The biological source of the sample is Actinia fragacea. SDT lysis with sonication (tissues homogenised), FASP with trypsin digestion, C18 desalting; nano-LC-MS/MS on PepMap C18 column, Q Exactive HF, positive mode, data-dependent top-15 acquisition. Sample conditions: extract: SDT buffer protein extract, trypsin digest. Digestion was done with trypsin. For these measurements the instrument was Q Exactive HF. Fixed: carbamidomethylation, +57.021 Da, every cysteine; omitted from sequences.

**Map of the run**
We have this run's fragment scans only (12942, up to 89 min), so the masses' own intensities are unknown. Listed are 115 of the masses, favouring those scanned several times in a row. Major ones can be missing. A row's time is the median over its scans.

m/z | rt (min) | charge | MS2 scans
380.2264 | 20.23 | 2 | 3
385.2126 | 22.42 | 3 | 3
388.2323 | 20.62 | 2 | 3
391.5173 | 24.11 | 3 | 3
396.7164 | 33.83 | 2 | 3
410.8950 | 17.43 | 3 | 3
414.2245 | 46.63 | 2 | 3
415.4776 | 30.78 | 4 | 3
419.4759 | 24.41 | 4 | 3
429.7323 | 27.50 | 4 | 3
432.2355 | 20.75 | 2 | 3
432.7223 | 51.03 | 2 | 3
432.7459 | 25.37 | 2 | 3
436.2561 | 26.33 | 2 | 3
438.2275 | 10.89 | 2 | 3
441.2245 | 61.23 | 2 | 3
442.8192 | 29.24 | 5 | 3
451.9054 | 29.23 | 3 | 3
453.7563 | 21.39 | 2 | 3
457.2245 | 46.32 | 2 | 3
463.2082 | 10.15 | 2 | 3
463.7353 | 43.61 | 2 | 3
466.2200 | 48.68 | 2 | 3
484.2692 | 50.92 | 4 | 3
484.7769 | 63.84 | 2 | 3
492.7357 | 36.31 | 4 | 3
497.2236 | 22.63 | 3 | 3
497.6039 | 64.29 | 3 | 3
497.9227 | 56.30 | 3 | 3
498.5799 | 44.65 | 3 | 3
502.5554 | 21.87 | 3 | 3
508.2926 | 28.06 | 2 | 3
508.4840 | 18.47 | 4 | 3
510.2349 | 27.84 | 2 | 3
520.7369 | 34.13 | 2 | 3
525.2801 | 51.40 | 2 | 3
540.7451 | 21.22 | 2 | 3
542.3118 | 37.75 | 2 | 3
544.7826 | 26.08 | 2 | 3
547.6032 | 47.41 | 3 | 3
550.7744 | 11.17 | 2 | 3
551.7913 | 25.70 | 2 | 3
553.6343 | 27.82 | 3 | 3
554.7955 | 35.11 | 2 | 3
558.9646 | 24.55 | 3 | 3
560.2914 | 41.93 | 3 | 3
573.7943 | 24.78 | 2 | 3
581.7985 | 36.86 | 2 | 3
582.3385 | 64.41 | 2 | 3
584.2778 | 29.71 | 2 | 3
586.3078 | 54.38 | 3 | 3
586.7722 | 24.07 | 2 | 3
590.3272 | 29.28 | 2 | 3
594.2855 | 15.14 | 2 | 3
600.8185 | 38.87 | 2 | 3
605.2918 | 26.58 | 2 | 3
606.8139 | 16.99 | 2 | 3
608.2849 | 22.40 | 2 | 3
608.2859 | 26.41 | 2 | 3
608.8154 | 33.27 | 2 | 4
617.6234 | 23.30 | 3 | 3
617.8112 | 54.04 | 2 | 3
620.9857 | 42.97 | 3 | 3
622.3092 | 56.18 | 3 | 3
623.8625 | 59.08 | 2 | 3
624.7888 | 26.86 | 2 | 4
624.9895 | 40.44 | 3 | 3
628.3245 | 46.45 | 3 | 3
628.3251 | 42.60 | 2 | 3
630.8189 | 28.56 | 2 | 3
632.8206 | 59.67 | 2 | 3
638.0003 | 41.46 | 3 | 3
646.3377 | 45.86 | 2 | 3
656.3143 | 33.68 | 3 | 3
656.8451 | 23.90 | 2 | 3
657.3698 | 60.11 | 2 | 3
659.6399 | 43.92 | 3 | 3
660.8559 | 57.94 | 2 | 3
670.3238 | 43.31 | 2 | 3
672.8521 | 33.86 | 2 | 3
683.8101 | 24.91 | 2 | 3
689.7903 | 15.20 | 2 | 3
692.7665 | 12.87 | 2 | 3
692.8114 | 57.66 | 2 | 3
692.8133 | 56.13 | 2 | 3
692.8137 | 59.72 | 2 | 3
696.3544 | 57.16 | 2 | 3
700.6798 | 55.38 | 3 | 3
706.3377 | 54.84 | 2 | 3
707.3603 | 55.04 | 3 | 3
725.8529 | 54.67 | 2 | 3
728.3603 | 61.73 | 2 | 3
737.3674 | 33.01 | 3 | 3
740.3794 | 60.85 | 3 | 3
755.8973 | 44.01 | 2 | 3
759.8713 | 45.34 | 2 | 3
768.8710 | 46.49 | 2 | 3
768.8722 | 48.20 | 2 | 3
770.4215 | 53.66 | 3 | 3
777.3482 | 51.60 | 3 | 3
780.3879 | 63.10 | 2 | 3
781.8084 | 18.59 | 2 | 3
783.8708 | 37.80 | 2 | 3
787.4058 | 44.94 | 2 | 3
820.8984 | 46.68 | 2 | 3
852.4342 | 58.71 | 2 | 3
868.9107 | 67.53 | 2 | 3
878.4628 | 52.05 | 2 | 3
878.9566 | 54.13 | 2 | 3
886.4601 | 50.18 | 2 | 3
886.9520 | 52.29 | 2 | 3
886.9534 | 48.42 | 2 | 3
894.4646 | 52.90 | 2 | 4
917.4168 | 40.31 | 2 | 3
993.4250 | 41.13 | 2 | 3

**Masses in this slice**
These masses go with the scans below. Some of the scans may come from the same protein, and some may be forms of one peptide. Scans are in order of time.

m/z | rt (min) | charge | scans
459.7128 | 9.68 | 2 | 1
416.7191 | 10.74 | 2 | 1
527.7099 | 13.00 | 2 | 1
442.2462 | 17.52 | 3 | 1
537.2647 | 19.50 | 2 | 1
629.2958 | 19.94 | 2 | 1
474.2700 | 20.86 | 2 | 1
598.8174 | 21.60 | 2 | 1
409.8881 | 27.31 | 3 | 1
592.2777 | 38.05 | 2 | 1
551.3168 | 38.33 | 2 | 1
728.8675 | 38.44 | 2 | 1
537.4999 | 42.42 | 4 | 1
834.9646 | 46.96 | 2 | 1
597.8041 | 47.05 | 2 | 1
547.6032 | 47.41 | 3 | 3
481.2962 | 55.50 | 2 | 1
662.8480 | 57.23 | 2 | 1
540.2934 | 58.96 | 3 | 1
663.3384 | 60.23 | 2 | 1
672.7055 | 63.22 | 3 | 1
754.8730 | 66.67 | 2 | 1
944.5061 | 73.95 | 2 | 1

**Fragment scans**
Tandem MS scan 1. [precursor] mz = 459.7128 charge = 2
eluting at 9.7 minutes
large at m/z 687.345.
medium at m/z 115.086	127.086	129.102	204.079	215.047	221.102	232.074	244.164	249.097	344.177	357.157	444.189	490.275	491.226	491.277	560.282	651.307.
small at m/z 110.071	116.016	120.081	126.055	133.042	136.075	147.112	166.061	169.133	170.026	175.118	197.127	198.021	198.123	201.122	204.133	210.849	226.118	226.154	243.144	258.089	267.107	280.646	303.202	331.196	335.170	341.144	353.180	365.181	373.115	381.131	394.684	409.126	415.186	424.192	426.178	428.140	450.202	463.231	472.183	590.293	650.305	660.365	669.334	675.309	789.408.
What each peak is: y1+ 147.11, y2+ 244.16, y3+ 331.20, y4+ 491.23, y5+ 590.29, y6+ 687.35, y6++ 344.18, y7++ 424.19, b2+ 232.07, y1-H2O+ 129.10, y2-H2O+ 226.15, y6-H2O+ 669.33, y6-H2O++ 335.17, y7-H2O++ 415.19, a2+ 204.08, int CPV 357.16, int PVCS 444.19, imm. C(cam) 133.04
Best match: ACPVCSPK, probability 99%

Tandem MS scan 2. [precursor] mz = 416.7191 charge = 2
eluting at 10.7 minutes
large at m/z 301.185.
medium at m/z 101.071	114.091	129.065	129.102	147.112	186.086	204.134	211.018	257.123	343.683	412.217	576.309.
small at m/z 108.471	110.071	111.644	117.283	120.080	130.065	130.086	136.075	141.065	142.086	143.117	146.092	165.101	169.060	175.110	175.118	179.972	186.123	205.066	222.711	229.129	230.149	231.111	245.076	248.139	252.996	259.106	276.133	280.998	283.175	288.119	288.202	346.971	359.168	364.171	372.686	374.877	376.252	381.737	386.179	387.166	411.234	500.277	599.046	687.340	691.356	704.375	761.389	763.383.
What each peak is: y1+ 147.11, y2+ 204.13, y3+ 301.19, y5+ 576.31, y6+ 704.38, y7+ 761.39, b2+ 129.07, b3+ 257.12, y1-H2O+ 129.10, y1-NH3+ 130.09, y2-H2O+ 186.12, y3-H2O+ 283.18, y4-H2O+ 411.23, y4-NH3+ 412.22, y6-NH3+ 687.34, y7-NH3++ 372.69, b4-H2O+ 386.18, b4-NH3+ 387.17, a2+ 101.07, a3+ 229.13, int GQ 186.09, int QF-CO 248.14, int QF 276.13, imm. F 120.08
Best match: AGQFQPGK, probability 99%

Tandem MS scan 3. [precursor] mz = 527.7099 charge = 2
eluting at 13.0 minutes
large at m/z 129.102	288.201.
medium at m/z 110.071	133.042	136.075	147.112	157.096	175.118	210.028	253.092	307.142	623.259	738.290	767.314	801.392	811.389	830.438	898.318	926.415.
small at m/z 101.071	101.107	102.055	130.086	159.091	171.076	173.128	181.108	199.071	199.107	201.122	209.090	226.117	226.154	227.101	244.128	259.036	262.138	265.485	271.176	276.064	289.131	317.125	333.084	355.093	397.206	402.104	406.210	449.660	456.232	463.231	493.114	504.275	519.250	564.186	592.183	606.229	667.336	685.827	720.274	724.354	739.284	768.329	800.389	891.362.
What each peak is: y1+ 147.11, y2+ 307.14, y3+ 406.21, y4+ 463.23, y5+ 623.26, y6+ 738.29, y7+ 898.32, y7++ 449.66, b2+ 157.10, b3+ 317.13, b5+ 592.18, y1-NH3+ 130.09, y5-NH3+ 606.23, y6-H2O+ 720.27, a2+ 129.10, a3+ 289.13, a5+ 564.19, int DCG 333.08, int CDCG 493.11, imm. K 101.11, imm. C(cam) 133.04
Best match: GVCDCGVCK, probability 99%

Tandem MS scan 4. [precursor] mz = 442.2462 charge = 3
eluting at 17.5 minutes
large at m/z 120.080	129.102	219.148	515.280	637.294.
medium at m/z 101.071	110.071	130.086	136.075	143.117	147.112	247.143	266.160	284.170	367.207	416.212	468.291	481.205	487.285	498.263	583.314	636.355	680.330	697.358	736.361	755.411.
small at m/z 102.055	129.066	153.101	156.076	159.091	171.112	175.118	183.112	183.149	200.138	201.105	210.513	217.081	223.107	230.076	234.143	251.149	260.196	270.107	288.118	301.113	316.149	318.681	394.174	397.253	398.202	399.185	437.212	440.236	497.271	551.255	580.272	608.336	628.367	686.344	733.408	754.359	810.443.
What each peak is: y1+ 147.11, y2+ 284.17, y3+ 397.25, y4+ 468.29, y5+ 583.31, y6+ 697.36, y7+ 810.44, b2+ 200.14, b4+ 416.21, b5+ 515.28, b6+ 628.37, y1-H2O+ 129.10, y1-NH3+ 130.09, y2-H2O+ 266.16, y6-NH3+ 680.33, b2-NH3+ 183.11, b4-H2O+ 398.20, b4-NH3+ 399.19, b5-H2O+ 497.27, a5+ 487.29, int ASE-H2O 270.11, int ASE 288.12, int NDA 301.11, int SEV 316.15, int DALH 437.21, imm. E 102.06, imm. H 110.07
Best match: KASEVINDALHK, probability 99%

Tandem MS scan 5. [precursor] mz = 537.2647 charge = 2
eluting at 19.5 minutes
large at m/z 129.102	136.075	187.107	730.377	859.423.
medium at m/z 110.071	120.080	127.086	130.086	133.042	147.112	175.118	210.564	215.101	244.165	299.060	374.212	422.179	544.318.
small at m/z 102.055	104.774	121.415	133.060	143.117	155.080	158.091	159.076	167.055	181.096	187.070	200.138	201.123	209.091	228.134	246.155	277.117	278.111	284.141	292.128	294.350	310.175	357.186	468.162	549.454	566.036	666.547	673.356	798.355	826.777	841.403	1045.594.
What each peak is: y1+ 175.12, y2+ 246.16, y3+ 374.21, y5+ 544.32, y6+ 673.36, y7+ 730.38, y8+ 859.42, b2+ 215.10, y1-NH3+ 158.09, y3-NH3+ 357.19, a2+ 187.11, int EG-CO 159.08, int EG 187.07, imm. E 102.06
Best match: DVEGEGIQAR, probability 99%

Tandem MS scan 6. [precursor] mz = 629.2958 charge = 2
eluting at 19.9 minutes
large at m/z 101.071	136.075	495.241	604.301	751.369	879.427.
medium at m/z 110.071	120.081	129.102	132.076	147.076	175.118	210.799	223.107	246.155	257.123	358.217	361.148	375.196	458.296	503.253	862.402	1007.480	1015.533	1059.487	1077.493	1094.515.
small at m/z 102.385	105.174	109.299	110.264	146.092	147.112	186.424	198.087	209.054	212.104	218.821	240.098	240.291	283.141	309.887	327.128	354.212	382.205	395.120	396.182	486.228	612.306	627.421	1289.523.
What each peak is: y1+ 175.12, y2+ 246.16, y3+ 375.20, y4+ 503.25, y5+ 604.30, y6+ 751.37, y7+ 879.43, y8+ 1007.48, y9+ 1094.52, y4-NH3+ 486.23, y7-NH3+ 862.40, y8-H2O++ 495.24, y9-NH3+ 1077.49, b3-H2O+ 361.15, a2+ 223.11, int QQ 257.12, imm. Q 101.07, imm. F 120.08, imm. Y 136.08
Best match: YSQQFTQEAR, probability 99%

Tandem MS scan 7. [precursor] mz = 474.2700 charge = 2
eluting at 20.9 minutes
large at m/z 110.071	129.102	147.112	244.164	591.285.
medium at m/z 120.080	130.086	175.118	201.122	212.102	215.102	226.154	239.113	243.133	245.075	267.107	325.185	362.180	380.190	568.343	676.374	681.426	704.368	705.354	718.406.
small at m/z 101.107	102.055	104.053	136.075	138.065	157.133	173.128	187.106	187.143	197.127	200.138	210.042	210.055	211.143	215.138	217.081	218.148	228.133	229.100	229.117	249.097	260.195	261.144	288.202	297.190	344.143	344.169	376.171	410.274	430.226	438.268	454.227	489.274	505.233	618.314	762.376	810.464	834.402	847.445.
What each peak is: y1+ 147.11, y2+ 244.16, y5+ 568.34, y6+ 681.43, y7+ 810.46, b2+ 267.11, b3+ 380.19, b5+ 591.29, b6+ 704.37, y1-H2O+ 129.10, y1-NH3+ 130.09, y2-H2O+ 226.15, b2-H2O+ 249.10, b3-H2O+ 362.18, a2+ 239.11, a6+ 676.37, int NI-CO 200.14, int LP 211.14, int PN 212.10, int EL-CO 215.14, int NI 228.13, int EL 243.13, int LPN 325.19, int LPNI 438.27, int ELPN 454.23, imm. K 101.11, imm. E 102.06, imm. H 110.07
Best match: HELPNIPK, probability 99%

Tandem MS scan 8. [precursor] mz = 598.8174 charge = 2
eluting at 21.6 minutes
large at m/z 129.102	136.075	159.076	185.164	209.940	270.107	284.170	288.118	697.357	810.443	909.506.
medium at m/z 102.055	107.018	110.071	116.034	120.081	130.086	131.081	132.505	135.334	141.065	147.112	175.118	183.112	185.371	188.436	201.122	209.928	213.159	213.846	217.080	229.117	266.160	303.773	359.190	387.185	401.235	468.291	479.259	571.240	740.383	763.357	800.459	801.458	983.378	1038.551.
Relative to scan 4, the neutral mass is about 128.10 Da lighter. The peaks in common include that scan's y1+, y2+, y4+, y6+ and y7+. Shifted by that mass: that scan's b4+ to 288.12 (b3+ here), b5+ to 387.19 (b4+ here).
What each peak is: y1+ 147.11, y2+ 284.17, y4+ 468.29, y6+ 697.36, y7+ 810.44, y8+ 909.51, y9+ 1038.55, b2+ 159.08, b3+ 288.12, b4+ 387.19, y1-H2O+ 129.10, y1-NH3+ 130.09, y2-H2O+ 266.16, b2-H2O+ 141.07, b3-H2O+ 270.11, a2+ 131.08, a4+ 359.19, int VI-CO 185.16, int EV-CO 201.12, int VI 213.16, int SE 217.08, int EV 229.12, imm. E 102.06, imm. H 110.07
Best match: ASEVINDALHK, probability 99%

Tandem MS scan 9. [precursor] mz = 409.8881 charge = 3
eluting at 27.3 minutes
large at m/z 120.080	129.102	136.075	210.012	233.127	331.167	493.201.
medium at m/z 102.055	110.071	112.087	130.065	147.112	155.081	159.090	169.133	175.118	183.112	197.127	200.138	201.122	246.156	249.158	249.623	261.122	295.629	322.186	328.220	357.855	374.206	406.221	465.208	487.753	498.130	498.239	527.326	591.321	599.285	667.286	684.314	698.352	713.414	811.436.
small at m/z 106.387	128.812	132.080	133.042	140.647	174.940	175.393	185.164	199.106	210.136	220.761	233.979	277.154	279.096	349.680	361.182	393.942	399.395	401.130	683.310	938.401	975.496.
What each peak is: y1+ 175.12, y2+ 246.16, y3+ 361.18, y4+ 498.24, y4++ 249.62, y5+ 599.29, y6+ 698.35, y6++ 349.68, y7+ 811.44, y7++ 406.22, y8++ 487.75, y9+++ 357.86, a2+ 129.10, int PYL 374.21, imm. H 110.07, imm. R-NH3 112.09, imm. Y 136.08
Best match: GVPYLVTHDAR, probability 99%

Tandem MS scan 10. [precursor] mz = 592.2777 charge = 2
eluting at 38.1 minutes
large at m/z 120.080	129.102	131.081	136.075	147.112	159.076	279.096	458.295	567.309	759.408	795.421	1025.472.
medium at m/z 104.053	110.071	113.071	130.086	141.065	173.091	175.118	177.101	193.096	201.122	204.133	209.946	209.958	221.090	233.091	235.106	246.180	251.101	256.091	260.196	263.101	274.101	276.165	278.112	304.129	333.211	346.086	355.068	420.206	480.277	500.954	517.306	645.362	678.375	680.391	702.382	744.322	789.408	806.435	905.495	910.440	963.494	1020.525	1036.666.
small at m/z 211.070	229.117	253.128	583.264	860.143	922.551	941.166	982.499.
What each peak is: y1+ 147.11, y2+ 246.18, y3+ 333.21, y4+ 480.28, y5+ 567.31, y6+ 680.39, y7+ 795.42, y8+ 910.44, y9+ 1025.47, b2+ 159.08, b3+ 274.10, y1-H2O+ 129.10, y1-NH3+ 130.09, b2-H2O+ 141.07, b3-H2O+ 256.09, a2+ 131.08, parent-H2O++ 583.26, int DDD 346.09, imm. F 120.08
Best match: GTDDDISFSVK, probability 99%

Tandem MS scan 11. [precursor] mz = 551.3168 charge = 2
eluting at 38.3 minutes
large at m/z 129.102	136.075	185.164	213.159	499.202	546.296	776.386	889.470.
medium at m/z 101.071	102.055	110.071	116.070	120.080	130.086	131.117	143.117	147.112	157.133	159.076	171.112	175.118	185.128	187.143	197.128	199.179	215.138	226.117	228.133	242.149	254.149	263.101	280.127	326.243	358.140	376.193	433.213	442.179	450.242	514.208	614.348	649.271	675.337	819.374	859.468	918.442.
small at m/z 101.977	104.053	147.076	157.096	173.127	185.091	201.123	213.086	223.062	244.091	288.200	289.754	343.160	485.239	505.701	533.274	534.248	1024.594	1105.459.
What each peak is: y1+ 175.12, y3+ 376.19, y4+ 433.21, y5+ 546.30, y6+ 675.34, y7+ 776.39, y8+ 889.47, b2+ 213.16, b3+ 326.24, a2+ 185.16, imm. E 102.06
Best match: LVITELGSNR, probability 99%

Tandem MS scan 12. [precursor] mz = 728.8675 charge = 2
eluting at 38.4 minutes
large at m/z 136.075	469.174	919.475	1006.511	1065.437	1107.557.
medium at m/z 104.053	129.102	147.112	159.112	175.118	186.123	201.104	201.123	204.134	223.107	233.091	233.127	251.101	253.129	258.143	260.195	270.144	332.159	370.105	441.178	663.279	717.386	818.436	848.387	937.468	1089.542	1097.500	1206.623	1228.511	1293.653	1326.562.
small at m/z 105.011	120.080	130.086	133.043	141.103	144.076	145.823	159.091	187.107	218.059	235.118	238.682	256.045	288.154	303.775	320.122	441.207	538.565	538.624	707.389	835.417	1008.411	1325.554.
What each peak is: y1+ 175.12, y6+ 717.39, y7+ 818.44, y8+ 919.48, y9+ 1006.51, y10+ 1107.56, y11+ 1206.62, y12+ 1293.65, b2+ 251.10, y10-H2O+ 1089.54, b2-H2O+ 233.09, b3-H2O+ 332.16, a2+ 223.11, int SV-CO 159.11, int SV 187.11, int VT 201.12, int SVT-H2O 270.14, int SVT 288.15, imm. Y 136.08
Best match: YSVTSTTNSDLLR, probability 99%

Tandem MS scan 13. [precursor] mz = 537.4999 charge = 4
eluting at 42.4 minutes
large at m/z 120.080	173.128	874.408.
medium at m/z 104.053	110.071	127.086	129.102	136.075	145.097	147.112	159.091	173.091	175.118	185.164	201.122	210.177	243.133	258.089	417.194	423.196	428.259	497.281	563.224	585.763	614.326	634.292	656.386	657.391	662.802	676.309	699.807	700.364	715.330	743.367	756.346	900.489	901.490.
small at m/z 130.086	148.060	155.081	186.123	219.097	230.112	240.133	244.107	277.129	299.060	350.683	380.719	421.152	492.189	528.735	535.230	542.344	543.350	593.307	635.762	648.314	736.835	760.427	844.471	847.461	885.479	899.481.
What each peak is: y1+ 147.11, y7+ 715.33, y12++ 585.76, y13++ 634.29, y13+++ 423.20, y14++ 662.80, b2+ 258.09, b3+ 421.15, b4+ 492.19, b5+ 563.22, b6+ 676.31, y1-H2O+ 129.10, y1-NH3+ 130.09, a5+ 535.23, a6+ 648.31, imm. H 110.07, imm. F 120.08, imm. Y 136.08
Best match: PCYAALFGPGGFGHGGTESHK, probability 99%

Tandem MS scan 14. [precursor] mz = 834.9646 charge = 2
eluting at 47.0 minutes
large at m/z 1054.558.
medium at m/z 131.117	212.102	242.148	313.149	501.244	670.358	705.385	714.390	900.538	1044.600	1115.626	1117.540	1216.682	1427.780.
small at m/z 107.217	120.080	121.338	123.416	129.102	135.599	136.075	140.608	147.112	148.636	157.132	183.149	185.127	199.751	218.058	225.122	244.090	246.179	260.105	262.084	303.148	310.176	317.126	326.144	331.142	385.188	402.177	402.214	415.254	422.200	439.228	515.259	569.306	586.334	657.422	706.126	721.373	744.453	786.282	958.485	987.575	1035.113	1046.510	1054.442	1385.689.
What each peak is: y1+ 147.11, y2+ 246.18, y6+ 657.42, y7+ 744.45, y9+ 900.54, y10+ 987.58, y11+ 1044.60, y12+ 1115.63, y13+ 1216.68, y15+ 1427.78, y15++ 714.39, b2+ 242.15, y1-H2O+ 129.10, y15-H2O++ 705.39, b2-NH3+ 225.12, int PNT 313.15
Best match: LQPNTAGSGVSGILQVK, probability 99%

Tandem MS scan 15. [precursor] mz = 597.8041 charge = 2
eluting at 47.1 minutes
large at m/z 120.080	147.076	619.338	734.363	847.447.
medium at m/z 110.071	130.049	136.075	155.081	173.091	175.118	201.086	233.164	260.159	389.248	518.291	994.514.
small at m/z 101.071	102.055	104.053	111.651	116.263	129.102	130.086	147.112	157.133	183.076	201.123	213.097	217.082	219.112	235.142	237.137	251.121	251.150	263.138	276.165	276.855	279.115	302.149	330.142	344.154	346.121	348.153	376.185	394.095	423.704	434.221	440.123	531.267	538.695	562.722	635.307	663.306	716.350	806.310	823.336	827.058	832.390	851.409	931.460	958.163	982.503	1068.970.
What each peak is: y1+ 175.12, y2+ 276.17, y3+ 389.25, y4+ 518.29, y5+ 619.34, y6+ 734.36, y7+ 847.45, y8+ 994.51, b2+ 201.09, b3+ 348.15, y6-H2O+ 716.35, b2-H2O+ 183.08, b3-H2O+ 330.14, a1+ 102.06, a2+ 173.09, int DT 217.08, int AF 219.11, int DTE 346.12, int FLD 376.19, imm. F 120.08
Best match: EAFLDTELTR, probability 99%

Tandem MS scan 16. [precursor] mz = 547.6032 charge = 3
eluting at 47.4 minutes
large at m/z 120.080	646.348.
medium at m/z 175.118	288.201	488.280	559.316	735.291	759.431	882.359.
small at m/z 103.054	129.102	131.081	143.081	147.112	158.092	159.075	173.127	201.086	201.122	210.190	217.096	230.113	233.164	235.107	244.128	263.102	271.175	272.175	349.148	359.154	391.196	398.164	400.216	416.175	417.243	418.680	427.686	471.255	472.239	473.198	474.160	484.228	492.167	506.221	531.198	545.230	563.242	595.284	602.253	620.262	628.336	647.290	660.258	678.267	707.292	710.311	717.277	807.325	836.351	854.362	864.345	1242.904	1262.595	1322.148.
What each peak is: no ion series assigned
Best match: unknown

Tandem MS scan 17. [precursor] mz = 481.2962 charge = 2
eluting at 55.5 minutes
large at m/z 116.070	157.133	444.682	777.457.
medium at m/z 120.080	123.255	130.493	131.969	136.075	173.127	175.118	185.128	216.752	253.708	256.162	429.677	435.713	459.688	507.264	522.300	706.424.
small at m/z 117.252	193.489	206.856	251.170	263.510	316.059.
What each peak is: y1+ 175.12, y4+ 522.30, y6+ 706.42, y7+ 777.46, b2+ 185.13, b3+ 256.16, a2+ 157.13, imm. F 120.08
Best match: AIAAISLFR, probability 75%

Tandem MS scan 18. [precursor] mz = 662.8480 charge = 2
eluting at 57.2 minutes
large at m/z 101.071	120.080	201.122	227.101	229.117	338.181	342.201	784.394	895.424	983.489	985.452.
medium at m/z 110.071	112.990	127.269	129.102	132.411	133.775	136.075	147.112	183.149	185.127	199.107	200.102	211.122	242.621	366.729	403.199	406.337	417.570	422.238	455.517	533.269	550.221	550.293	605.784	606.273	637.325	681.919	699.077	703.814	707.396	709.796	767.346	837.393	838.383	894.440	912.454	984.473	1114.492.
What each peak is: y1+ 147.11, y3+ 422.24, y4+ 550.29, y5+ 637.33, y6+ 784.39, y7+ 912.45, y8+ 983.49, b2+ 229.12, b3+ 342.20, y1-H2O+ 129.10, y4-NH3+ 533.27, y7-H2O+ 894.44, y7-NH3+ 895.42, a2+ 201.12, int LA 185.13, int AQ 200.10, imm. Q 101.07, imm. F 120.08
Best match: LDLAQFSQFQK, probability 99%

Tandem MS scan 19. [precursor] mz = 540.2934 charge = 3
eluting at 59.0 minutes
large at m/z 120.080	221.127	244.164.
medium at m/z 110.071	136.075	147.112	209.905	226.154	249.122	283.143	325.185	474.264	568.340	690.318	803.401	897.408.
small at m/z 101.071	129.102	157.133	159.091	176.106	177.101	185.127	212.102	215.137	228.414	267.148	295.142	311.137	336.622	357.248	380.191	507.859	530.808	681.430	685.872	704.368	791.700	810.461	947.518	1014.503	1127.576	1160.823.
Compared with scan 7, this peptide measures about 671.33 Da heavier. Recurring here: that scan's y1+, y2+, y5+, y6+ and y7+.
What each peak is: y1+ 147.11, y2+ 244.16, y3+ 357.25, y5+ 568.34, y6+ 681.43, y7+ 810.46, y8+ 947.52, y8++ 474.26, y9++ 530.81, y11++ 685.87, b2+ 249.12, y1-H2O+ 129.10, y2-H2O+ 226.15, a2+ 221.13, int PN 212.10, int FF-CO 267.15, int FY-CO 283.14, int FF 295.14, int FY 311.14, int LPN 325.19, int LHE 380.19, imm. H 110.07, imm. F 120.08, imm. Y 136.08
Best match: TFFYLHELPNIPK, probability 99%

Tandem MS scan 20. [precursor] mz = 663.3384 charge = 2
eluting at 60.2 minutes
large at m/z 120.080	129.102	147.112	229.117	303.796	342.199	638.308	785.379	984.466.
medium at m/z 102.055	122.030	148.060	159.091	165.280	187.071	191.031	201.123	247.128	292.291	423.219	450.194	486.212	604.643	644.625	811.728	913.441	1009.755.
Compared with scan 18, this peptide measures about 0.98 Da heavier. The peaks in common include that scan's b2+, b3+ and y1+. Shifted by that mass: that scan's y3+ to 423.22, y5+ to 638.31, y6+ to 785.38, y7+ to 913.44, y8+ to 984.47.
What each peak is: y1+ 147.11, y3+ 423.22, y5+ 638.31, y6+ 785.38, y7+ 913.44, y8+ 984.47, b2+ 229.12, b3+ 342.20, y1-H2O+ 129.10, a2+ 201.12, imm. F 120.08
Best match: LDLAQFSQFQ[+0.9840]K, probability 95%

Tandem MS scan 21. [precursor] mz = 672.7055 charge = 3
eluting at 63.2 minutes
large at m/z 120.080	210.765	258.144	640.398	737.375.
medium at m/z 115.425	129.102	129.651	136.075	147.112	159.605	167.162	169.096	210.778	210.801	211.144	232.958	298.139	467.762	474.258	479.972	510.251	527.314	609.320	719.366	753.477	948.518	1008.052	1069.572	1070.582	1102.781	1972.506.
What each peak is: y1+ 147.11, y4+ 510.25, y5+ 609.32, y6+ 737.38, y8++ 474.26, b5+ 527.31, b6+ 640.40, b7+ 753.48, b10+ 1069.57, y1-H2O+ 129.10, y6-H2O+ 719.37, b3-NH3+ 298.14, int PL 211.14, imm. F 120.08, b10+ isotope 1070.58
Best match: KADLVILSDNPLQVDTFK, probability 90%

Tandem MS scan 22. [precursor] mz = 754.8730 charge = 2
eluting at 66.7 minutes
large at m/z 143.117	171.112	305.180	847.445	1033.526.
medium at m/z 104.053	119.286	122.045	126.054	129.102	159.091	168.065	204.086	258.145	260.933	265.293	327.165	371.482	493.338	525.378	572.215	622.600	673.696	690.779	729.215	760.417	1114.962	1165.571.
What each peak is: y3+ 305.18, y8+ 760.42, y9+ 847.45, y10+ 1033.53, b2+ 171.11, b3+ 258.15, y1-H2O+ 129.10, b4-H2O+ 327.17, a2+ 143.12, imm. M 104.05, imm. W 159.09
Best match: GLSSMWSDLGAVTGK, probability 90%

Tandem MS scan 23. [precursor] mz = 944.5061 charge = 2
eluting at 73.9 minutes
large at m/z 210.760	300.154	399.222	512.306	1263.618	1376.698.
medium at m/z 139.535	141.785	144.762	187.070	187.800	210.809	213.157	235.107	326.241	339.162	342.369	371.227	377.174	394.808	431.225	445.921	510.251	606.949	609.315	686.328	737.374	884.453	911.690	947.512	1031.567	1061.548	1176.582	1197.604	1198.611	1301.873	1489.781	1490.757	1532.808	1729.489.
Against scan 21, the neutral mass is about 128.10 Da lighter. The peaks in common include that scan's y4+, y5+ and y6+. Moved by the same mass: that scan's b5+ to 399.22 (b4+ here), b6+ to 512.31 (b5+ here).
What each peak is: y4+ 510.25, y5+ 609.32, y6+ 737.37, y8+ 947.51, y9+ 1061.55, y10+ 1176.58, y11+ 1263.62, y12+ 1376.70, y13+ 1489.78, b2+ 187.07, b3+ 300.15, b4+ 399.22, b5+ 512.31, a4+ 371.23, int LV 213.16, int LVI 326.24
Best match: ADLVILSDNPLQVDTFK, probability 99%

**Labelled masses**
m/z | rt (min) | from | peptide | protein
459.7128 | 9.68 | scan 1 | ACPVCSPK | ADP-ribosyl cyclase/cyclic ADP-ribose hydrolase-like (A0A6P8HQ28)
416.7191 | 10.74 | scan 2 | AGQFQPGK | Trichohyalin-like isoform X1 (A0A6P8IMB6)
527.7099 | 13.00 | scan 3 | GVCDCGVCK | Integrin beta (A0A6P8I3A9)
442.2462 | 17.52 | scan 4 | KASEVINDALHK | Inositol-1-monophosphatase (A0A6P8I709)
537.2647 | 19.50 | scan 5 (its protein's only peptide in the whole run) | DVEGEGIQAR | Trichohyalin-like isoform X1 (A0A6P8IDH8) (rests on one peptide)
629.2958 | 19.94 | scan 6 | YSQQFTQEAR | Trichohyalin-like isoform X1 (A0A6P8IMB6)
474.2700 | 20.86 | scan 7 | HELPNIPK | ADP-ribosyl cyclase/cyclic ADP-ribose hydrolase-like (A0A6P8HQ28)
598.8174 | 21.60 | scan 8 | ASEVINDALHK | Inositol-1-monophosphatase (A0A6P8I709)
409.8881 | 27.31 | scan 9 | GVPYLVTHDAR | 40S ribosomal protein S4 (A0A6P8HDA6)
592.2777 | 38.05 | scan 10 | GTDDDISFSVK | Trichohyalin-like isoform X1 (A0A6P8IMB6)
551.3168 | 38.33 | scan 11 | LVITELGSNR | Inositol-1-monophosphatase (A0A6P8I709)
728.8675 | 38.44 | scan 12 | YSVTSTTNSDLLR | Trichohyalin-like isoform X1 (A0A6P8IMB6)
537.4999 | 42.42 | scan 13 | PCYAALFGPGGFGHGGTESHK | Cysteine-rich protein 2-like (A0A6P8I2K4)
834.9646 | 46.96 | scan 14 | LQPNTAGSGVSGILQVK | Deleted in malignant brain tumors 1 protein-like isoform X1 (A0A6P8ICZ4)
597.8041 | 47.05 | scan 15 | EAFLDTELTR | Protein LONG AFTER FAR-RED 3-like (A0A6P8I8H4)
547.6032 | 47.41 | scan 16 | unlabelled | -
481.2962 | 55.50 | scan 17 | AIAAISLFR (uncertain) | Deleted in malignant brain tumors 1 protein-like isoform X1 (A0A6P8ICZ4), if the peptide is right
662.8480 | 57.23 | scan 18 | LDLAQFSQFQK | Trichohyalin-like isoform X1 (A0A6P8IMB6)
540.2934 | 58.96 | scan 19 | TFFYLHELPNIPK | ADP-ribosyl cyclase/cyclic ADP-ribose hydrolase-like (A0A6P8HQ28)
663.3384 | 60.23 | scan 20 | LDLAQFSQFQ[+0.9840]K | Trichohyalin-like isoform X1 (A0A6P8IMB6)
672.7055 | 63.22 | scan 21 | KADLVILSDNPLQVDTFK | Protein LONG AFTER FAR-RED 3-like (A0A6P8I8H4)
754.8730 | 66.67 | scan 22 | GLSSMWSDLGAVTGK | Integrin beta (A0A6P8I3A9)
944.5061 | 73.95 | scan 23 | ADLVILSDNPLQVDTFK | Protein LONG AFTER FAR-RED 3-like (A0A6P8I8H4)

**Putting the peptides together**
- Scans 1, 7 and 19: 3 peptides of ADP-ribosyl cyclase/cyclic ADP-ribose hydrolase-like (LOC116291709, A0A6P8HQ28, Actinia tenebrosa). These scans cover residues 157-164 and 208-220 of its 297 residues.
- Scans 2, 6, 10, 12, 18 and 20: 5 peptides of Trichohyalin-like isoform X1 (LOC116302387, A0A6P8IMB6, Actinia tenebrosa). These scans cover residues 655-665, 755-767, 1013-1020, 1810-1820 and 2488-2497 of its 2645 residues.
- Scans 3 and 22: 2 peptides of Integrin beta (LOC116295643, A0A6P8I3A9, Actinia tenebrosa). These scans cover residues 327-341 and 553-561 of its 784 residues.
- Scans 4, 8 and 11: 3 peptides of Inositol-1-monophosphatase (LOC116296610, A0A6P8I709, Actinia tenebrosa). These scans cover residues 18-29 and 158-167 of its 276 residues.
- Scans 15, 21 and 23: 3 peptides of Protein LONG AFTER FAR-RED 3-like (LOC116297301, A0A6P8I8H4, Actinia tenebrosa). These scans cover residues 355-364 and 564-581 of its 601 residues.